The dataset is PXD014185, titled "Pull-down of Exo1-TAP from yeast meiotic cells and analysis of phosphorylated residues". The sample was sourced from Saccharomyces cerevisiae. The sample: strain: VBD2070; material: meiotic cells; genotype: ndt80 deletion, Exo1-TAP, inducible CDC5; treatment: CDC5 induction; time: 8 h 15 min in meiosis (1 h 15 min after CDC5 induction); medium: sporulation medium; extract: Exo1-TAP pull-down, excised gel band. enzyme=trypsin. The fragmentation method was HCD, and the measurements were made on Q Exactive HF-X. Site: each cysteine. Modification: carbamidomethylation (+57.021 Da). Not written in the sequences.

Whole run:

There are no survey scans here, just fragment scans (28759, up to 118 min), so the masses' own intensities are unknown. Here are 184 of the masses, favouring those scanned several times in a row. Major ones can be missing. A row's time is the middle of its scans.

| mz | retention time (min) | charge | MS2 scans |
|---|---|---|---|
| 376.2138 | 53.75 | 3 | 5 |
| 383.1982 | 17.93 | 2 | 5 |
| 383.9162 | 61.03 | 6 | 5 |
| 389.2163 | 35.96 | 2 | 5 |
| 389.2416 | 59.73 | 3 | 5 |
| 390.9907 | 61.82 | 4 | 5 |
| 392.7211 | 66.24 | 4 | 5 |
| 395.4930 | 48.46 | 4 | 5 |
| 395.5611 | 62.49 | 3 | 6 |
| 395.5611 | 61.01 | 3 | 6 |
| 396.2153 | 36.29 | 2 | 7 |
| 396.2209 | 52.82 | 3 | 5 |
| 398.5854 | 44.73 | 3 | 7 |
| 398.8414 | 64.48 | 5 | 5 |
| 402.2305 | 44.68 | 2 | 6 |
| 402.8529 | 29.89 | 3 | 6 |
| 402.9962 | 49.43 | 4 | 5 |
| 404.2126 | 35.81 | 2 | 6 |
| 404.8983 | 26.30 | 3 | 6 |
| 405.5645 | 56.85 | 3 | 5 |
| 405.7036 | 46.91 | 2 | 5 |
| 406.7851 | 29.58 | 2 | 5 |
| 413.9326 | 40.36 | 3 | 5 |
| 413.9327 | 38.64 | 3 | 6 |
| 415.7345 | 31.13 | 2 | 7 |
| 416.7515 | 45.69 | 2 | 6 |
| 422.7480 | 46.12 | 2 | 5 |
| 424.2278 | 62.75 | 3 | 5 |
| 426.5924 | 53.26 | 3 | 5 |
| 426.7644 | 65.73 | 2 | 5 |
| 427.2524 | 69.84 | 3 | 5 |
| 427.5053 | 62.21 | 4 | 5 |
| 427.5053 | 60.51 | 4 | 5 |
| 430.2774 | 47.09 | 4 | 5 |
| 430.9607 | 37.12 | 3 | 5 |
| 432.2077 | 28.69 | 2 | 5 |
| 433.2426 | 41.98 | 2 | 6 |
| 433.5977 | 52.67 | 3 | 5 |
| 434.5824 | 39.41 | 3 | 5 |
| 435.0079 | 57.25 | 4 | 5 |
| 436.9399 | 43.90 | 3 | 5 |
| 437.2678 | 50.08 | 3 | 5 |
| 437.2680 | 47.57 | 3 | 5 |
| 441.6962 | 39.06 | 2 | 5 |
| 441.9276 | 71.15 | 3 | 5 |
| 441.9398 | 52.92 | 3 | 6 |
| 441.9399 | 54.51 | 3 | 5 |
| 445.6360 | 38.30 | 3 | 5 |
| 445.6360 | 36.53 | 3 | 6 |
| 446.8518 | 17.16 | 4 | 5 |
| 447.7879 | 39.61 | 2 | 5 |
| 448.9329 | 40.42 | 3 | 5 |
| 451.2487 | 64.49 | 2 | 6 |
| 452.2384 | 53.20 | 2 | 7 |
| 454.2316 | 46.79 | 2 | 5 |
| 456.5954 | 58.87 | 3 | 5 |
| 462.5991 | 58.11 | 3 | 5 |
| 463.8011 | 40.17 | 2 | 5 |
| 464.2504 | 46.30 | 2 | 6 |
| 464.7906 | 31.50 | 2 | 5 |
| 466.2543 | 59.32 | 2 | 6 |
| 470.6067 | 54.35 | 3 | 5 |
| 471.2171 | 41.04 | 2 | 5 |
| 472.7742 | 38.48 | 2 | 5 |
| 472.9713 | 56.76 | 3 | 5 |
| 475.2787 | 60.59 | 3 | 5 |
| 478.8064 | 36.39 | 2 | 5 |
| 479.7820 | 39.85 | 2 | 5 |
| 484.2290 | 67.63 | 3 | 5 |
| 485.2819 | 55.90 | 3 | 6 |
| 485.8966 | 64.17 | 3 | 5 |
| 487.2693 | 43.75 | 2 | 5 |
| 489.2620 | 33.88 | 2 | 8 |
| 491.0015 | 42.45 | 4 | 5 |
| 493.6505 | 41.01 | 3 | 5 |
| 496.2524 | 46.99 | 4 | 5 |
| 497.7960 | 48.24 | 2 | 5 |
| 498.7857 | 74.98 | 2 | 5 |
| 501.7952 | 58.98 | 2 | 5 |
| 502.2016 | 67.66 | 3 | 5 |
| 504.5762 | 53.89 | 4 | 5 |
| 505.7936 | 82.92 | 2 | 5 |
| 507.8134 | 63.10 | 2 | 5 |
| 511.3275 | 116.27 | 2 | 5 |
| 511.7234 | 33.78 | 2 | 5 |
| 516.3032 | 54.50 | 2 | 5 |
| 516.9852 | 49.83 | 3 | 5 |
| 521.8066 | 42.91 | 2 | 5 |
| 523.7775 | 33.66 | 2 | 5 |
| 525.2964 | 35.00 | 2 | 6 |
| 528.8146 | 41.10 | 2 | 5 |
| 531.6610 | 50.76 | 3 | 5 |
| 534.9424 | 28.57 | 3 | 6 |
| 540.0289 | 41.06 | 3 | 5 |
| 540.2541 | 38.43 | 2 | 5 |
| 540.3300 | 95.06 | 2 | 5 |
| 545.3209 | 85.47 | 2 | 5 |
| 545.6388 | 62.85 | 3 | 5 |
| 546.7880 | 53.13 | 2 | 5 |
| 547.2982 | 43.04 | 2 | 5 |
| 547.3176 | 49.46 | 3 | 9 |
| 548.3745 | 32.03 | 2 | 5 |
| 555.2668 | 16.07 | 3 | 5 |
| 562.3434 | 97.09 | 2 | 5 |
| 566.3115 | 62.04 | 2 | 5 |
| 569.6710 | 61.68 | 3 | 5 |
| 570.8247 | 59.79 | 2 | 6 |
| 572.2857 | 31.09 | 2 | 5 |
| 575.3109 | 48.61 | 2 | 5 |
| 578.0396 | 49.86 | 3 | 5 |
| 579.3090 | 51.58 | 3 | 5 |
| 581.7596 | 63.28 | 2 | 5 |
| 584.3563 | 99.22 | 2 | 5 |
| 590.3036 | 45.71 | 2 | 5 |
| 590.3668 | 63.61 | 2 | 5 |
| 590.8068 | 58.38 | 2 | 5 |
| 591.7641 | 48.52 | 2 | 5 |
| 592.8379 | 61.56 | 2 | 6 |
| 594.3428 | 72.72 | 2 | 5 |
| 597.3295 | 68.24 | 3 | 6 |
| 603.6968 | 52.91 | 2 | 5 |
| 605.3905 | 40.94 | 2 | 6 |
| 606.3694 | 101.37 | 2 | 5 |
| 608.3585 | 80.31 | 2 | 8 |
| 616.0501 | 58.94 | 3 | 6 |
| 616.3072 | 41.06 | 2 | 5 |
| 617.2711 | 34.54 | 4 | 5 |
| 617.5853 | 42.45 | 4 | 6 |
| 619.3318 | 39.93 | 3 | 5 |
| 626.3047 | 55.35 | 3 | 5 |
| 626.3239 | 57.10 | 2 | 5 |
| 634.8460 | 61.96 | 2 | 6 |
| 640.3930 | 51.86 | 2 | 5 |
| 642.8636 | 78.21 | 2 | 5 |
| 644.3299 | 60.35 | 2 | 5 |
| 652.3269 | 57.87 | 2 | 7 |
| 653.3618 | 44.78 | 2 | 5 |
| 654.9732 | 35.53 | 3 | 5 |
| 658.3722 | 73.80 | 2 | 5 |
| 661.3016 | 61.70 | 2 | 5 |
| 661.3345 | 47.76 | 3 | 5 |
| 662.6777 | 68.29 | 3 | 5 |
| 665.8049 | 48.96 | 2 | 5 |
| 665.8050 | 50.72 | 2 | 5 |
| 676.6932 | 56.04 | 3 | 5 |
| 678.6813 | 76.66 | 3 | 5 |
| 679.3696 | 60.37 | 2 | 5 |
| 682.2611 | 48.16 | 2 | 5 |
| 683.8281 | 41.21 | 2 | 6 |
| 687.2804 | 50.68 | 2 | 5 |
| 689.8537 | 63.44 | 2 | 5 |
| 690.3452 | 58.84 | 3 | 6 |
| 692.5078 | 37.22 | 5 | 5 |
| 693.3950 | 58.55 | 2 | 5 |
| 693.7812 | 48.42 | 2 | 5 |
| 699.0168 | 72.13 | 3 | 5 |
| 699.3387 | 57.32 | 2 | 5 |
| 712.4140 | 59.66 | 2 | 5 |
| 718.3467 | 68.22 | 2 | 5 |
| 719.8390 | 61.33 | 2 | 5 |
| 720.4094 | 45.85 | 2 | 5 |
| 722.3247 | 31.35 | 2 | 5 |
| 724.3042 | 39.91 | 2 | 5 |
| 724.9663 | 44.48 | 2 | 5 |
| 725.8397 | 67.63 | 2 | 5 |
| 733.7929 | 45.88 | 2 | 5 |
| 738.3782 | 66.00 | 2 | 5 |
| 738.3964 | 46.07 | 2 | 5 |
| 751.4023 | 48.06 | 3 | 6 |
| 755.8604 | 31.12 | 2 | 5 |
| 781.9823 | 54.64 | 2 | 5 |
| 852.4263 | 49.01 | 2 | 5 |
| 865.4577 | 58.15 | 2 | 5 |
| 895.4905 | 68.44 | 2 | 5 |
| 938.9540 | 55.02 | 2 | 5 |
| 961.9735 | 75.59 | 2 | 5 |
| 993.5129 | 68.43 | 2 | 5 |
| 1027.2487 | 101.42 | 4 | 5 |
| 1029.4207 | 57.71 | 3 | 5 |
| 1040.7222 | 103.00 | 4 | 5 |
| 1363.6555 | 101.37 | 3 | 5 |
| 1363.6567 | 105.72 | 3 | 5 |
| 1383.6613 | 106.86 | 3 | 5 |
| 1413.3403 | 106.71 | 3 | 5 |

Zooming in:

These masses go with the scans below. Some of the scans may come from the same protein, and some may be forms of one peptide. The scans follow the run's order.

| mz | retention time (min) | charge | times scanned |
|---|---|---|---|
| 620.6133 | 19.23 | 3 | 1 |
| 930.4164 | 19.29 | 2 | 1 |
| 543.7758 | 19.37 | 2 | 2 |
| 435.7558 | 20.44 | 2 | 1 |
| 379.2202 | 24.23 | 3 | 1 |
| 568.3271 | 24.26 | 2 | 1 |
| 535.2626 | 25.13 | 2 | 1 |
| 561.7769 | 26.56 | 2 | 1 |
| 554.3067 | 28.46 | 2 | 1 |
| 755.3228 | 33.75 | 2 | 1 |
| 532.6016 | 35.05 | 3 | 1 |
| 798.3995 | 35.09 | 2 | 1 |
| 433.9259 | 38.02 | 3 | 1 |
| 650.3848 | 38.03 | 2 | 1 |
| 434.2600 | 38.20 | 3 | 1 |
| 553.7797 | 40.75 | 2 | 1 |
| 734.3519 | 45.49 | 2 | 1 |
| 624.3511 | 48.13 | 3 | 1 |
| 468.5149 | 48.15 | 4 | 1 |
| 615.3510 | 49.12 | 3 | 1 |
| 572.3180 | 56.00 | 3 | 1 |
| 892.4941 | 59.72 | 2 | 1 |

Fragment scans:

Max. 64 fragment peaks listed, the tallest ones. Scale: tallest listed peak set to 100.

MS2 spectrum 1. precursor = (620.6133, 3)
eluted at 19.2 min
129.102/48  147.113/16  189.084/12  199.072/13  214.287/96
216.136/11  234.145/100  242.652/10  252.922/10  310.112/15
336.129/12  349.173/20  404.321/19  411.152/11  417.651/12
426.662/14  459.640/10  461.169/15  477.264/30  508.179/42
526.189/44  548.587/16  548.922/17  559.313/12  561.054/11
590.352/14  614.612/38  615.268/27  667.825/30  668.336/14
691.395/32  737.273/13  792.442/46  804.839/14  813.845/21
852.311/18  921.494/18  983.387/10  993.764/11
Call: ESHGDPNDSETTLKDSK
Certainty: secure, 99%
Fragment assignments: 147.113 y1; 234.145 y2; 349.173 y3; 477.264 y4; 590.352 y5; 691.395 y6; 792.442 y7; 921.494 y8; 667.825 y12++; 548.587 y15+++; 526.189 b5; 737.273 b7; 852.311 b8; 426.662 b8++; 813.845 b15++; 129.102 y1-H2O; 216.136 y2-H2O; 199.072 b2-H2O; 336.129 b3-H2O; 508.179 b5-H2O; 417.651 b8-H2O++; 461.169 b9-H2O++; 804.839 b15-H2O++; 189.084 a2; 614.612 precursor-H2O+++; 310.112 int. HGD; 548.922 y15+++ iso1

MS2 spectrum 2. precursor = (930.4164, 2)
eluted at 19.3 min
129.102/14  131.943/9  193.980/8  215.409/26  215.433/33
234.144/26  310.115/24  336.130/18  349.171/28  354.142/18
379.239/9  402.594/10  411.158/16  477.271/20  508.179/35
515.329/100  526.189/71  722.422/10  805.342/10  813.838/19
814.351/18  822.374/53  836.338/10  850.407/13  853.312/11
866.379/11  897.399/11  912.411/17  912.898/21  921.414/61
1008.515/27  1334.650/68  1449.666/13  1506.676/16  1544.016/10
The same neutral mass as scan 1, at another charge and at about the same time. Shared peaks include that scan's b5, b15++, y2, y3 and y4.
Call: ESHGDPNDSETTLKDSK
Certainty: secure, 99%
Fragment assignments: 234.144 y2; 349.171 y3; 477.271 y4; 1008.515 y9; 1334.650 y12; 1449.666 y13; 1506.676 y14; 822.374 y15++; 354.142 b3; 411.158 b4; 526.189 b5; 813.838 b15++; 129.102 y1-H2O; 336.130 b3-H2O; 508.179 b5-H2O; 805.342 b15-NH3++; 921.414 precursor-H2O++; 310.115 int. HGD

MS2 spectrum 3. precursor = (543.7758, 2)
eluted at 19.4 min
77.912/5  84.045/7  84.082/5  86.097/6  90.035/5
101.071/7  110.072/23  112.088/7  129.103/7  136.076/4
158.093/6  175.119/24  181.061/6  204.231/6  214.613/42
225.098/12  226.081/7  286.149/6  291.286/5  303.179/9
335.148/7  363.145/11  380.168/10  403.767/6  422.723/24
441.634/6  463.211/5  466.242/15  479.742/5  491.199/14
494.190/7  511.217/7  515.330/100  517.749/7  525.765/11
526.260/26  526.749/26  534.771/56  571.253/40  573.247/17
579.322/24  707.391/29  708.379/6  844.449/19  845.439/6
Call: QNHQLYQR
Certainty: secure, 99%
Fragment assignments: 175.119 y1; 303.179 y2; 466.242 y3; 579.322 y4; 707.391 y5; 844.449 y6; 422.723 y6++; 479.742 y7++; 380.168 b3; 158.093 y1-NH3; 286.149 y2-NH3; 225.098 b2-H2O; 226.081 b2-NH3; 363.145 b3-NH3; 491.199 b4-NH3; 101.071 a1; 534.771 precursor-H2O++; 84.045 immonium Q-NH3; 86.097 immonium L/I; 110.072 immonium H; 112.088 immonium R-NH3; 136.076 immonium Y

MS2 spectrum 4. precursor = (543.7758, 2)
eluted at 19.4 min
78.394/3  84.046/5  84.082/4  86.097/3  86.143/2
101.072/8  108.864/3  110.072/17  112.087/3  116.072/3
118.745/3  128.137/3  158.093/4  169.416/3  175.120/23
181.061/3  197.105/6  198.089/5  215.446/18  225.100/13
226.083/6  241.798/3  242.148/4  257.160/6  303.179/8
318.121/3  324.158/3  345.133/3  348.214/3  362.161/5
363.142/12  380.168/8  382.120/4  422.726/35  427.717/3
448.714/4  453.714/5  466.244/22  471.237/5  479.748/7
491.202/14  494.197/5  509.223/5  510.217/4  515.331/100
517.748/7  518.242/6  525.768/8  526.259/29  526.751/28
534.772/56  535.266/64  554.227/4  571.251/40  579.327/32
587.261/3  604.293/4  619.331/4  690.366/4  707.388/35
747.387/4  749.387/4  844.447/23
The same precursor as scan 3 and at about the same time. The peaks in common include that scan's y1, y2, y3, y4, y5, y6, y6++ and y7++.
Call: QNHQLYQR
Certainty: secure, 99%
Fragment assignments: 175.120 y1; 303.179 y2; 466.244 y3; 579.327 y4; 707.388 y5; 844.447 y6; 422.726 y6++; 479.748 y7++; 380.168 b3; 158.093 y1-NH3; 690.366 y5-NH3; 471.237 y7-NH3++; 225.100 b2-H2O; 226.083 b2-NH3; 362.161 b3-H2O; 363.142 b3-NH3; 491.202 b4-NH3; 604.293 b5-NH3; 101.072 a1; 534.772 precursor-H2O++; 535.266 precursor-NH3++; 84.046 immonium Q-NH3; 86.097 immonium L/I; 110.072 immonium H; 112.087 immonium R-NH3

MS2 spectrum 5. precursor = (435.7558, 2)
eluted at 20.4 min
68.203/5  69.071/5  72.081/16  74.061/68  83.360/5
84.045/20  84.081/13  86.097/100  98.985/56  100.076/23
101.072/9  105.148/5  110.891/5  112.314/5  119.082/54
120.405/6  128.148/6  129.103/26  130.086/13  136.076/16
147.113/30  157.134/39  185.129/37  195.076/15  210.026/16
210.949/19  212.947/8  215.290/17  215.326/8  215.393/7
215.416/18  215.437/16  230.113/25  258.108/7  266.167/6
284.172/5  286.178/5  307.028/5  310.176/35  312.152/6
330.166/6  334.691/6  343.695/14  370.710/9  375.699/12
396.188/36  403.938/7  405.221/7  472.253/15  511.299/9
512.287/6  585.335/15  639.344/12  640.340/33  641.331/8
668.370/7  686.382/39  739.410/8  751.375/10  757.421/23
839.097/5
Call: IATLTSHK
Certainty: secure, 99%
Fragment assignments: 147.113 y1; 284.172 y2; 472.253 y4; 585.335 y5; 686.382 y6; 343.695 y6++; 757.421 y7; 185.129 b2; 286.178 b3; 129.103 y1-H2O; 130.086 y1-NH3; 668.370 y6-H2O; 334.691 y6-H2O++; 739.410 y7-H2O; 157.134 a2; 74.061 immonium T; 84.081 immonium K-NH3; 86.097 immonium L/I

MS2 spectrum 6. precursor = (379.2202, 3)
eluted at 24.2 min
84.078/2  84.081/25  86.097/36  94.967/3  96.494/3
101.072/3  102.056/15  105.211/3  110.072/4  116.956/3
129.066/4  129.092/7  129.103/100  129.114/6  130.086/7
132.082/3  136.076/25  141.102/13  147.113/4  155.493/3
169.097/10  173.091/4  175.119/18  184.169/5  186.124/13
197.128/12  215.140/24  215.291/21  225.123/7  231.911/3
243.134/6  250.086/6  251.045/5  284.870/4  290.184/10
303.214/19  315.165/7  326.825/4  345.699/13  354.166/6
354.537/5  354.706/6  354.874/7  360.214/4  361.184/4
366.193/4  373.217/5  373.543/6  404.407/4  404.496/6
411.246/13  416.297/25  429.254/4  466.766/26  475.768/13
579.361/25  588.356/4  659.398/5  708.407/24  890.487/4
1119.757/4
Call: GKEIEYLKR
Certainty: secure, 99%
Fragment assignments: 175.119 y1; 303.214 y2; 416.297 y3; 579.361 y4; 290.184 y4++; 708.407 y5; 354.706 y5++; 411.246 y6++; 475.768 y7++; 360.214 y8+++; 186.124 b2; 315.165 b3; 345.699 y5-H2O++; 466.766 y7-H2O++; 169.097 b2-NH3; 373.217 precursor-H2O+++; 373.543 precursor-NH3+++; 215.140 int. EI-CO; 225.123 int. EI-H2O; 243.134 int. EI; 84.081 immonium K-NH3; 86.097 immonium L/I; 102.056 immonium E; 129.114 immonium R; 136.076 immonium Y

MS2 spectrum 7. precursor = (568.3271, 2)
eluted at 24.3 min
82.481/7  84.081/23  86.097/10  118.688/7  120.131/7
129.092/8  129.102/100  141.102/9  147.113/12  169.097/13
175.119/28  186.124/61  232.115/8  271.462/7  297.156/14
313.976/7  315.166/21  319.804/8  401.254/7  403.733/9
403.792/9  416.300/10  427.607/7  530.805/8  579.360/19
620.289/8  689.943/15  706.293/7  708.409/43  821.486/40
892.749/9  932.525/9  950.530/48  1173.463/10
Same neutral mass as scan 6, at another charge and at about the same time. The peaks in common include scan 6's b2, b3, y1, y3, y4 and y5.
Call: GKEIEYLKR
Certainty: secure, 99%
Fragment assignments: 175.119 y1; 416.300 y3; 579.360 y4; 708.409 y5; 821.486 y6; 950.530 y7; 186.124 b2; 315.166 b3; 932.525 y7-H2O; 530.805 y8-H2O++; 169.097 b2-NH3; 297.156 b3-H2O; 84.081 immonium K-NH3; 86.097 immonium L/I

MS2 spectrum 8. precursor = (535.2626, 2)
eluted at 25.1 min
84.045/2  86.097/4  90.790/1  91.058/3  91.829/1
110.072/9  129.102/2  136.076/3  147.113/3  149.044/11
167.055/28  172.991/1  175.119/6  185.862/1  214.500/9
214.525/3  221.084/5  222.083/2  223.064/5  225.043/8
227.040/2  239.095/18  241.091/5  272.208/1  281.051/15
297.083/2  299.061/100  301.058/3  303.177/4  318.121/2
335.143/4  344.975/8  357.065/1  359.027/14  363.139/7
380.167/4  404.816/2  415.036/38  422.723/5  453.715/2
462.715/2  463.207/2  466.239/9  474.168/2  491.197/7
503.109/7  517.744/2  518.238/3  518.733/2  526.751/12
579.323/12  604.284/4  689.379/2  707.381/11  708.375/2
Relative to scan 3, this peptide measures about 17.03 Da lighter. The peaks in common include scan 3's y1, y2, y3, y4, y5 and y6++. Shifted by that mass: scan 3's b3 to 363.139.
Call: (pyro)-QNHQLYQR
Certainty: secure, 99%
Fragment assignments: 175.119 y1; 303.177 y2; 466.239 y3; 579.323 y4; 707.381 y5; 422.723 y6++; 363.139 b3; 491.197 b4; 604.284 b5; 474.168 b4-NH3; 84.045 a1; 335.143 a3; 463.207 a4; 526.751 precursor-NH3++; 380.167 int. NHQ; 86.097 immonium L/I; 110.072 immonium H; 136.076 immonium Y

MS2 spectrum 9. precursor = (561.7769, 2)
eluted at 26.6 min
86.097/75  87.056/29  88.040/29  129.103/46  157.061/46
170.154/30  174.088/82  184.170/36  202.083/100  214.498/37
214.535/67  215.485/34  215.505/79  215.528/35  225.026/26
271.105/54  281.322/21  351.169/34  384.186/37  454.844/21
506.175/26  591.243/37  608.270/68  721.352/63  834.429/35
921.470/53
Call: NSSLIQEM(ox)GK
Certainty: secure, 99%
Fragment assignments: 351.169 y3; 608.270 y5; 721.352 y6; 834.429 y7; 921.470 y8; 202.083 b2; 129.103 y1-H2O; 591.243 y5-NH3; 271.105 b3-H2O; 384.186 b4-H2O; 87.056 a1; 174.088 a2; 86.097 immonium L/I

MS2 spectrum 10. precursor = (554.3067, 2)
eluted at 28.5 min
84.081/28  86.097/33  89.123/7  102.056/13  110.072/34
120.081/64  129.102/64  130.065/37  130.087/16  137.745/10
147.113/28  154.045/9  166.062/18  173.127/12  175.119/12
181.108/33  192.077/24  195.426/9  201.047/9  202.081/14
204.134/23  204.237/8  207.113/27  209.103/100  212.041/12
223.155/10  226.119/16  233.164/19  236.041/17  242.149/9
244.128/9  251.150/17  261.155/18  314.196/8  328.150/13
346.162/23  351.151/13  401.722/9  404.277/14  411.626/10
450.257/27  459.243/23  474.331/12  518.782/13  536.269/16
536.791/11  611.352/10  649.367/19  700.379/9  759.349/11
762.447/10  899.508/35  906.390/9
Call: AHHLLQFNK
Certainty: secure, 99%
Fragment assignments: 147.113 y1; 261.155 y2; 649.367 y5; 762.447 y6; 899.508 y7; 450.257 y7++; 518.782 y8++; 209.103 b2; 346.162 b3; 459.243 b4; 700.379 b6; 129.102 y1-H2O; 130.087 y1-NH3; 244.128 y2-NH3; 328.150 b3-H2O; 181.108 a2; 223.155 int. HL-CO; 242.149 int. LQ; 251.150 int. HL; 84.081 immonium K-NH3; 86.097 immonium L/I; 110.072 immonium H; 120.081 immonium F

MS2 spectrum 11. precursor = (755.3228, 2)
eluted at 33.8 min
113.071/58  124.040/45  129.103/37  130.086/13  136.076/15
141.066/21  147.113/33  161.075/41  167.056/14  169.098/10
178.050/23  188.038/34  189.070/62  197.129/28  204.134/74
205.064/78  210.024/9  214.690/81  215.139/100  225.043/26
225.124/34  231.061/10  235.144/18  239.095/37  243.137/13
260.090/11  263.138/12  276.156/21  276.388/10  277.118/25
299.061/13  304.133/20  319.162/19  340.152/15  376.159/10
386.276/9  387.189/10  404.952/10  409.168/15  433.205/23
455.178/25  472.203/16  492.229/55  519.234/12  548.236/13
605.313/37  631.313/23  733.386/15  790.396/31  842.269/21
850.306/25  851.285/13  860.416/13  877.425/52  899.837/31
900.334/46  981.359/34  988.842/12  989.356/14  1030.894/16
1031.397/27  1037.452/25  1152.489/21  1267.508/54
Call: ELDDCSGQLSEEK
Certainty: secure, 99%
Fragment assignments: 147.113 y1; 276.156 y2; 492.229 y4; 605.313 y5; 733.386 y6; 790.396 y7; 877.425 y8; 1037.452 y9; 519.234 y9++; 1152.489 y10; 1267.508 y11; 243.137 b2; 129.103 y1-H2O; 130.086 y1-NH3; 387.189 y3-H2O; 225.124 b2-H2O; 340.152 b3-H2O; 455.178 b4-H2O; 215.139 a2

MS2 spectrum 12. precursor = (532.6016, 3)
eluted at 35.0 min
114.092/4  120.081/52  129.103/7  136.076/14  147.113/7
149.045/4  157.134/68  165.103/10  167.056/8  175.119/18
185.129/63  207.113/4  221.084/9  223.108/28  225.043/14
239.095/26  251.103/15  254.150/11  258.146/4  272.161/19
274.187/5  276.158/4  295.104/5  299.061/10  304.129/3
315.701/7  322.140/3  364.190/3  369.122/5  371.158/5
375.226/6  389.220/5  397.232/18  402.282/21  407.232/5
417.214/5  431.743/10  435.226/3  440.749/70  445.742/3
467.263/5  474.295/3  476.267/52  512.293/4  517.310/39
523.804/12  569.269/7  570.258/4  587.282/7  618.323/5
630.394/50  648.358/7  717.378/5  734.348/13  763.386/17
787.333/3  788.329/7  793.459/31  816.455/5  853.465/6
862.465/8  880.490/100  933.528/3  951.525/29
Call: KNNETFVDSSVVEK
Certainty: secure, 99%
Fragment assignments: 147.113 y1; 276.158 y2; 375.226 y3; 474.295 y4; 648.358 y6; 763.386 y7; 862.465 y8; 587.282 b5; 734.348 b6; 417.214 b7++; 129.103 y1-H2O; 258.146 y2-H2O; 272.161 y5-H2O++; 569.269 b5-H2O; 570.258 b5-NH3; 120.081 immonium F
Apparently also in the isolation window: LASYLDKVR, 2+, precursor 532.81. Ions: 175.119 y1; 185.129 b2; 274.187 y2; 402.282 y3; 435.226 b4; 517.310 y4; 630.394 y5; 793.459 y6; 880.490 y7; 951.525 y8

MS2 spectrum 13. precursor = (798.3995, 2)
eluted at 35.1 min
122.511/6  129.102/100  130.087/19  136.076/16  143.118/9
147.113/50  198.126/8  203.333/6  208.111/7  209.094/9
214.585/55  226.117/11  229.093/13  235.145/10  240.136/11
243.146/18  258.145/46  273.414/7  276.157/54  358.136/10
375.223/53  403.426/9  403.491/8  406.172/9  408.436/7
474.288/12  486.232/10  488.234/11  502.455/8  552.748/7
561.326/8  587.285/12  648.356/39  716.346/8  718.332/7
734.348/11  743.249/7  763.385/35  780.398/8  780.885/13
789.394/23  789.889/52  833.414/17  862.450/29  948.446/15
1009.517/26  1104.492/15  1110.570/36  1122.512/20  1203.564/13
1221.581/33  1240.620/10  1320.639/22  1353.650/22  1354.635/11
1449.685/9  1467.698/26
Same neutral mass as scan 12, in a different charge state and at about the same time. The peaks in common include scan 12's b6, y1, y2, y3, y4, y6, y7 and y8.
Call: KNNETFVDSSVVEK
Certainty: secure, 99%
Fragment assignments: 147.113 y1; 276.157 y2; 375.223 y3; 474.288 y4; 561.326 y5; 648.356 y6; 763.385 y7; 862.450 y8; 1009.517 y9; 1110.570 y10; 1353.650 y12; 1467.698 y13; 243.146 b2; 486.232 b4; 587.285 b5; 734.348 b6; 833.414 b7; 948.446 b8; 1122.512 b10; 1221.581 b11; 1320.639 b12; 1449.685 b13; 129.102 y1-H2O; 130.087 y1-NH3; 258.145 y2-H2O; 226.117 b2-NH3; 716.346 b6-H2O; 1104.492 b10-H2O; 552.748 b10-H2O++; 1203.564 b11-H2O; 789.394 precursor-H2O++; 789.889 precursor-NH3++; 229.093 int. NN; 358.136 int. NNE

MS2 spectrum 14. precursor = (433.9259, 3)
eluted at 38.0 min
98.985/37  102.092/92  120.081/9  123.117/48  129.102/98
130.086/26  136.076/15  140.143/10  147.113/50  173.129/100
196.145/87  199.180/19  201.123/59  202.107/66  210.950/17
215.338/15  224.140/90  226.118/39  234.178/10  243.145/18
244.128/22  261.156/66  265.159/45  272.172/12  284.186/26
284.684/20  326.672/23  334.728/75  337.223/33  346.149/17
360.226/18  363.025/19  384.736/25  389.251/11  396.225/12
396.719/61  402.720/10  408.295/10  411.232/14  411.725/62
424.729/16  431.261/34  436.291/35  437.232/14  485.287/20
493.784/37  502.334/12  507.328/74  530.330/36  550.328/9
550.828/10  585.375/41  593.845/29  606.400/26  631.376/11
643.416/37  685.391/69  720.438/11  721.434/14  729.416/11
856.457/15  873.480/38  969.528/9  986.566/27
Call: ISIINQELNKK
Certainty: probable, 90%
Runners-up: ISIINQELKNK, outside chance, 10%
Two adjacent residues could be the other way round.
Fragment assignments (top candidate): 147.113 y1; 389.251 y3; 502.334 y4; 631.376 y5; 873.480 y7; 986.566 y8; 493.784 y8++; 550.328 y9++; 593.845 y10++; 201.123 b2; 129.102 y1-H2O; 130.086 y1-NH3; 856.457 y7-NH3; 969.528 y8-NH3; 173.129 a2; 550.828 y9++ iso1

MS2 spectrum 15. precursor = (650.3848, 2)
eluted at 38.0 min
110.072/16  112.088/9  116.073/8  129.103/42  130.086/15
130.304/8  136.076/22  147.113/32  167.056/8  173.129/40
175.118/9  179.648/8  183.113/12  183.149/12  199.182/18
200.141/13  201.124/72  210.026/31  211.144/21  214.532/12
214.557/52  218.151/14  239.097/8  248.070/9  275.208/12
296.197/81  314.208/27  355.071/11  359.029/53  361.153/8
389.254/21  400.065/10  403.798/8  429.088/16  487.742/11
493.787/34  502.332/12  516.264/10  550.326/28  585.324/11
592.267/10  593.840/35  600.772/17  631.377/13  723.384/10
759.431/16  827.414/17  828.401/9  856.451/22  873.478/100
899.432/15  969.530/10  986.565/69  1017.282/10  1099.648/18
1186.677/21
Same neutral mass as scan 14, in a different charge state and at about the same time. Shared peaks include that scan's y3, y4, y5, y7, y8, y8++, y9++ and y10++.
Call: ISIINQELNKK
Certainty: secure, 99%
Fragment assignments: 147.113 y1; 275.208 y2; 389.254 y3; 502.332 y4; 631.377 y5; 759.431 y6; 873.478 y7; 986.565 y8; 493.787 y8++; 1099.648 y9; 550.326 y9++; 1186.677 y10; 593.840 y10++; 201.124 b2; 314.208 b3; 129.103 y1-H2O; 130.086 y1-NH3; 856.451 y7-NH3; 969.530 y8-NH3; 183.113 b2-H2O; 296.197 b3-H2O; 173.129 a2

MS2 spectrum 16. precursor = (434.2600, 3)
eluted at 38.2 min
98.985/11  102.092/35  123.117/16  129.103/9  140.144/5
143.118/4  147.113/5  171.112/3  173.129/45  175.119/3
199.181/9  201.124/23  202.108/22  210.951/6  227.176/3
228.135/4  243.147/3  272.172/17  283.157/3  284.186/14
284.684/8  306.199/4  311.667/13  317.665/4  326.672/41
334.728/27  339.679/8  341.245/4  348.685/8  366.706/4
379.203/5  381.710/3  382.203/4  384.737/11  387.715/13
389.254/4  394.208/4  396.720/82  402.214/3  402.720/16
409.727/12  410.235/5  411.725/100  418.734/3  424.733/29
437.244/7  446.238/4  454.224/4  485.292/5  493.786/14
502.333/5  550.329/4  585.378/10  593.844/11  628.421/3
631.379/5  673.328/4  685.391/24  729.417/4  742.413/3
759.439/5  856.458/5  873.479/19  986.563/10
Call: ISIINQELNKK with an M+1 precursor
Certainty: secure, 99%
Fragment assignments: 147.113 y1; 389.254 y3; 502.333 y4; 631.379 y5; 759.439 y6; 873.479 y7; 437.244 y7++; 986.563 y8; 493.786 y8++; 550.329 y9++; 593.844 y10++; 201.124 b2; 129.103 y1-H2O; 742.413 y6-NH3; 856.458 y7-NH3; 173.129 a2

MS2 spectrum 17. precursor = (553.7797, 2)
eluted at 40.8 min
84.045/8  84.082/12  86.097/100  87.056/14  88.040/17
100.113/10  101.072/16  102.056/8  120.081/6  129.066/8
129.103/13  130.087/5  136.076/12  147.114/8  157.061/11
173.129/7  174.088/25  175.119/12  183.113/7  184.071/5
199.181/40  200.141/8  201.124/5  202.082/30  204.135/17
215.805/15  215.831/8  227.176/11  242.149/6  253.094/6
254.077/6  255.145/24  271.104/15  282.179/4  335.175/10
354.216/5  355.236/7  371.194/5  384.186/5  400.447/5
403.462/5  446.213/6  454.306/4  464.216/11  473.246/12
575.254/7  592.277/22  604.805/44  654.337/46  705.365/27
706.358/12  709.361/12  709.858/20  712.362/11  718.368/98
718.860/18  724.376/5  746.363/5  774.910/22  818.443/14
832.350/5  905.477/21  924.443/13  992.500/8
Compared with scan 9, this peptide measures about 15.99 Da lighter. The peaks in common include scan 9's b2. Moved by the same mass: scan 9's y3 to 335.175, y5 to 592.277, y6 to 705.365, y7 to 818.443, y8 to 905.477.
Call: NSSLIQEMGK
Certainty: secure, 99%
Fragment assignments: 147.114 y1; 204.135 y2; 335.175 y3; 464.216 y4; 592.277 y5; 705.365 y6; 818.443 y7; 905.477 y8; 992.500 y9; 202.082 b2; 129.103 y1-H2O; 130.087 y1-NH3; 446.213 y4-H2O; 575.254 y5-NH3; 184.071 b2-H2O; 271.104 b3-H2O; 384.186 b4-H2O; 87.056 a1; 174.088 a2; 355.236 int. LIQ; 371.194 int. IQE; 84.045 immonium E-H2O; 84.082 immonium K-NH3; 86.097 immonium L/I; 101.072 immonium Q; 102.056 immonium E

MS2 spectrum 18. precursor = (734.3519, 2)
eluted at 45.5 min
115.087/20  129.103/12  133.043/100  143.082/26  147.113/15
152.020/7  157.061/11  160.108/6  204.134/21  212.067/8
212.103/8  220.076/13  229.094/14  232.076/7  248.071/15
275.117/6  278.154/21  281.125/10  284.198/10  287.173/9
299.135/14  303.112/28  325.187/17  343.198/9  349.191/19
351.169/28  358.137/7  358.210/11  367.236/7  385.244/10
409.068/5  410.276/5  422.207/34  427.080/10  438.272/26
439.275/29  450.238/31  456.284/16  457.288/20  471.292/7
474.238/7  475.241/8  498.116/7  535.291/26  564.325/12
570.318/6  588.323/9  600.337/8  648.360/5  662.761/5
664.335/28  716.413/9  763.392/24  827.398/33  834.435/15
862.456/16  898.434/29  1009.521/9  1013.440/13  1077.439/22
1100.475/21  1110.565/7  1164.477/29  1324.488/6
Against scan 12, this peptide measures about 128.09 Da lighter. The peaks in common include scan 12's y1, y6, y7 and y8.
Call: NNETFVDSSVVEK
Certainty: probable, 90%
Fragment assignments: 147.113 y1; 648.360 y6; 763.392 y7; 862.456 y8; 1009.521 y9; 1110.565 y10; 229.094 b2; 358.137 b3; 129.103 y1-H2O; 456.284 y4-H2O; 212.067 b2-NH3

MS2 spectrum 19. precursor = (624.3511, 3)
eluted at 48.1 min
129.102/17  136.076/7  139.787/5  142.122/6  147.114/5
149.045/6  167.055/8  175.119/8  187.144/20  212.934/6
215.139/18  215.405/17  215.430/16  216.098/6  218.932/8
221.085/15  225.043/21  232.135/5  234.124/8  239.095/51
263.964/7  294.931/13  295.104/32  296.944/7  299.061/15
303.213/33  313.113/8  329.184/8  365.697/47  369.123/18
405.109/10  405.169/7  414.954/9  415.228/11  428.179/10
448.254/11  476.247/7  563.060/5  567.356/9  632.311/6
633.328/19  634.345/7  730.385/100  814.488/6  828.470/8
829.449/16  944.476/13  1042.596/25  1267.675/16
Call: LTNFKPIIDVPSQDKR
Certainty: secure, 99%
Fragment assignments: 175.119 y1; 303.213 y2; 633.328 y5; 730.385 y6; 365.697 y6++; 829.449 y7; 415.228 y7++; 944.476 y8; 1267.675 y11; 634.345 y11++; 215.139 b2; 329.184 b3; 476.247 b4; 814.488 b7; 1042.596 b9; 187.144 a2; 448.254 a4; 216.098 int. TN; 428.179 int. PSQD

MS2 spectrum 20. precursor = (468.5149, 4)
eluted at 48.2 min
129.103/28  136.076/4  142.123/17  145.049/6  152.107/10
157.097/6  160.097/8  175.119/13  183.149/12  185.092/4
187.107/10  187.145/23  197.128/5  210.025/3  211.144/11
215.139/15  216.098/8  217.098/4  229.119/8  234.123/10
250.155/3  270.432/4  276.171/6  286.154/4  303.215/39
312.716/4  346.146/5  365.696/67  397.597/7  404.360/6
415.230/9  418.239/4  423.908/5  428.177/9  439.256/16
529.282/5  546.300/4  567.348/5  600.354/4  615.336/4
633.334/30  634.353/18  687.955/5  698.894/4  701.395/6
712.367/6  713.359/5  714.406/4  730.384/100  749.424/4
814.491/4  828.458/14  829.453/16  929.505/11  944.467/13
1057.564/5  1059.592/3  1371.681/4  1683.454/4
Same neutral mass as scan 19, in a different charge state and at about the same time. Recurring here: that scan's y1, y2, y5, y6, y6++, y7, y7++ and y11++.
Call: LTNFKPIIDVPSQDKR
Certainty: secure, 99%
Fragment assignments: 175.119 y1; 303.215 y2; 418.239 y3; 546.300 y4; 633.334 y5; 730.384 y6; 365.696 y6++; 829.453 y7; 415.230 y7++; 1057.564 y9; 529.282 y9++; 634.353 y11++; 215.139 b2; 701.395 b6; 814.491 b7; 712.367 y6-H2O; 713.359 y6-NH3; 197.128 b2-H2O; 187.145 a2; 157.097 int. PS-CO; 183.149 int. PI-CO; 185.092 int. PS; 211.144 int. PI; 216.098 int. TN; 229.119 int. ID; 276.171 int. FK; 428.177 int. PSQD; 439.256 int. PIID

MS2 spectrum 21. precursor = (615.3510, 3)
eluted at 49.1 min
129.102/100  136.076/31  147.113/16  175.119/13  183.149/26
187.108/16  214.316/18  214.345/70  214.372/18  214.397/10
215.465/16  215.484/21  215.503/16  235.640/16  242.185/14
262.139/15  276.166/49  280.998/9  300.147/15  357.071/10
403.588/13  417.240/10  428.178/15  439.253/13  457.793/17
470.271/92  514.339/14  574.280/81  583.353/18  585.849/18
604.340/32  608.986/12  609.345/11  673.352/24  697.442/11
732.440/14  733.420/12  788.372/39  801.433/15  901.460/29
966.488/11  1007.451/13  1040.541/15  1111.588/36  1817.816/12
Call: KLTNFKPIIDVPSQDK with an M+1 precursor
Certainty: secure, 99%
Fragment assignments: 147.113 y1; 262.139 y2; 574.280 y5; 673.352 y6; 788.372 y7; 901.460 y8; 1111.588 y10; 801.433 y14++; 242.185 b2; 604.340 b5; 732.440 b6; 585.849 b10++; 129.102 y1-H2O; 609.345 precursor-NH3+++; 428.178 int. PSQD; 439.253 int. PIID

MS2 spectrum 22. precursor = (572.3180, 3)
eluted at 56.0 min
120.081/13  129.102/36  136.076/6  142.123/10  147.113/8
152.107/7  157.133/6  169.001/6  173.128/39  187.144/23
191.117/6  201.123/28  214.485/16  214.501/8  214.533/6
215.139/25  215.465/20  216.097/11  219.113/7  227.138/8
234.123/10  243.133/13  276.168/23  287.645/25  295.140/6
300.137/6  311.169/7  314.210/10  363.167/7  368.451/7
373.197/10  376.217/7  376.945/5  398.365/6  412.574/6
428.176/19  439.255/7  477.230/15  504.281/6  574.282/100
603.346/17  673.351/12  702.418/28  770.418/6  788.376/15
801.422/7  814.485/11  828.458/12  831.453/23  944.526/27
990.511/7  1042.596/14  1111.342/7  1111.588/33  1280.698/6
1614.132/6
Against scan 20, the neutral mass is about 156.10 Da lighter. Recurring here: scan 20's b2 and b7. Shifted by that mass, divided by the ion's charge: that scan's y2 to 147.113 (y1 here), y5 to 477.230 (y4 here), y6 to 574.282 (y5 here), y6++ to 287.645 (y5++ here), y7 to 673.351 (y6 here).
Call: LTNFKPIIDVPSQDK
Certainty: secure, 99%
Fragment assignments: 147.113 y1; 477.230 y4; 574.282 y5; 287.645 y5++; 673.351 y6; 788.376 y7; 1111.588 y10; 801.422 y14++; 215.139 b2; 814.485 b7; 1042.596 b9; 129.102 y1-H2O; 311.169 b3-H2O; 187.144 a2; 363.167 int. TNF; 428.176 int. PSQD; 439.255 int. PIID; 120.081 immonium F

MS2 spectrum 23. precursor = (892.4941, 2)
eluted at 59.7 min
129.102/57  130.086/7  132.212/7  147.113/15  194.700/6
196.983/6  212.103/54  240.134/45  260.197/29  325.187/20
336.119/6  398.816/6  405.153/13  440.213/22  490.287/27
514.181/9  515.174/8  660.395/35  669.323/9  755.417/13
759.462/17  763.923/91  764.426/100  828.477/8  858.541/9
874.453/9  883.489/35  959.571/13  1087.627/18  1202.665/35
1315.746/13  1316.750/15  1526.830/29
Call: EKPNIDQTVVGITELK
Certainty: secure, 99%
Fragment assignments: 147.113 y1; 260.197 y2; 490.287 y4; 660.395 y6; 759.462 y7; 959.571 y9; 1087.627 y10; 1202.665 y11; 1315.746 y12; 1526.830 y14; 763.923 y14++; 129.102 y1-H2O; 130.086 y1-NH3; 755.417 y14-NH3++; 240.134 b2-H2O; 883.489 precursor-H2O++; 212.103 int. PN; 325.187 int. PNI; 440.213 int. PNID; 669.323 int. PNIDQT; 764.426 y14++ iso1; 1316.750 y12 iso1

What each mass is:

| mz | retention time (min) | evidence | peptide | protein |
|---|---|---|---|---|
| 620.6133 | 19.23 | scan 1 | ESHGDPNDSETTLKDSK | ZIP1 |
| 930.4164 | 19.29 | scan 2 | ESHGDPNDSETTLKDSK | ZIP1 |
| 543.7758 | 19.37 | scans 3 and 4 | QNHQLYQR | ZIP1 |
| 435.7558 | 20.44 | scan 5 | IATLTSHK | ZIP1 |
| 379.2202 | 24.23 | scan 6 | GKEIEYLKR | ZIP1 |
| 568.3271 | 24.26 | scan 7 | GKEIEYLKR | ZIP1 |
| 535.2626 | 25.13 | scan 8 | (pyro)-QNHQLYQR | ZIP1 |
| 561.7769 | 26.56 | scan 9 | NSSLIQEM(ox)GK | ZIP1 |
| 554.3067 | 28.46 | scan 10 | AHHLLQFNK | ZIP1 |
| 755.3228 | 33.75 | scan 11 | ELDDCSGQLSEEK | ZIP1 |
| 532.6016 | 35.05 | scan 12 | KNNETFVDSSVVEK | RED1 |
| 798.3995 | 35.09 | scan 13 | KNNETFVDSSVVEK | RED1 |
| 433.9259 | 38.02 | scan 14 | ISIINQELNKK | RED1 |
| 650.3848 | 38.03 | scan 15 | ISIINQELNKK | RED1 |
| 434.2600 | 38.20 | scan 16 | ISIINQELNKK with an M+1 precursor | RED1 |
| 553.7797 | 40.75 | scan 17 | NSSLIQEMGK | ZIP1 |
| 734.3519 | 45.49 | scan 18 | NNETFVDSSVVEK | RED1 |
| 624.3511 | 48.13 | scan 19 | LTNFKPIIDVPSQDKR | RED1 |
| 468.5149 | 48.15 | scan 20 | LTNFKPIIDVPSQDKR | RED1 |
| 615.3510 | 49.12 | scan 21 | KLTNFKPIIDVPSQDK with an M+1 precursor | RED1 |
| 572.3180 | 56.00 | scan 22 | LTNFKPIIDVPSQDK | RED1 |
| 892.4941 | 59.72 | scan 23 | EKPNIDQTVVGITELK | RED1 |

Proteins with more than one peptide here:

- Scans 1, 2, 3, 4, 5, 6, 7, 8, 9, 10, 11 and 17: 7 peptides of Synaptonemal complex protein ZIP1 (ZIP1, P31111). These scans cover residues 136-152, 240-247, 259-266, 300-321, 324-333 and 351-359 of its 875 residues.
- Scans 12, 13, 14, 15, 16, 18, 19, 20, 21, 22 and 23: 7 peptides of Protein RED1 (RED1, P14291). These scans cover residues 531-546, 585-601, 683-696 and 758-768 of its 827 residues.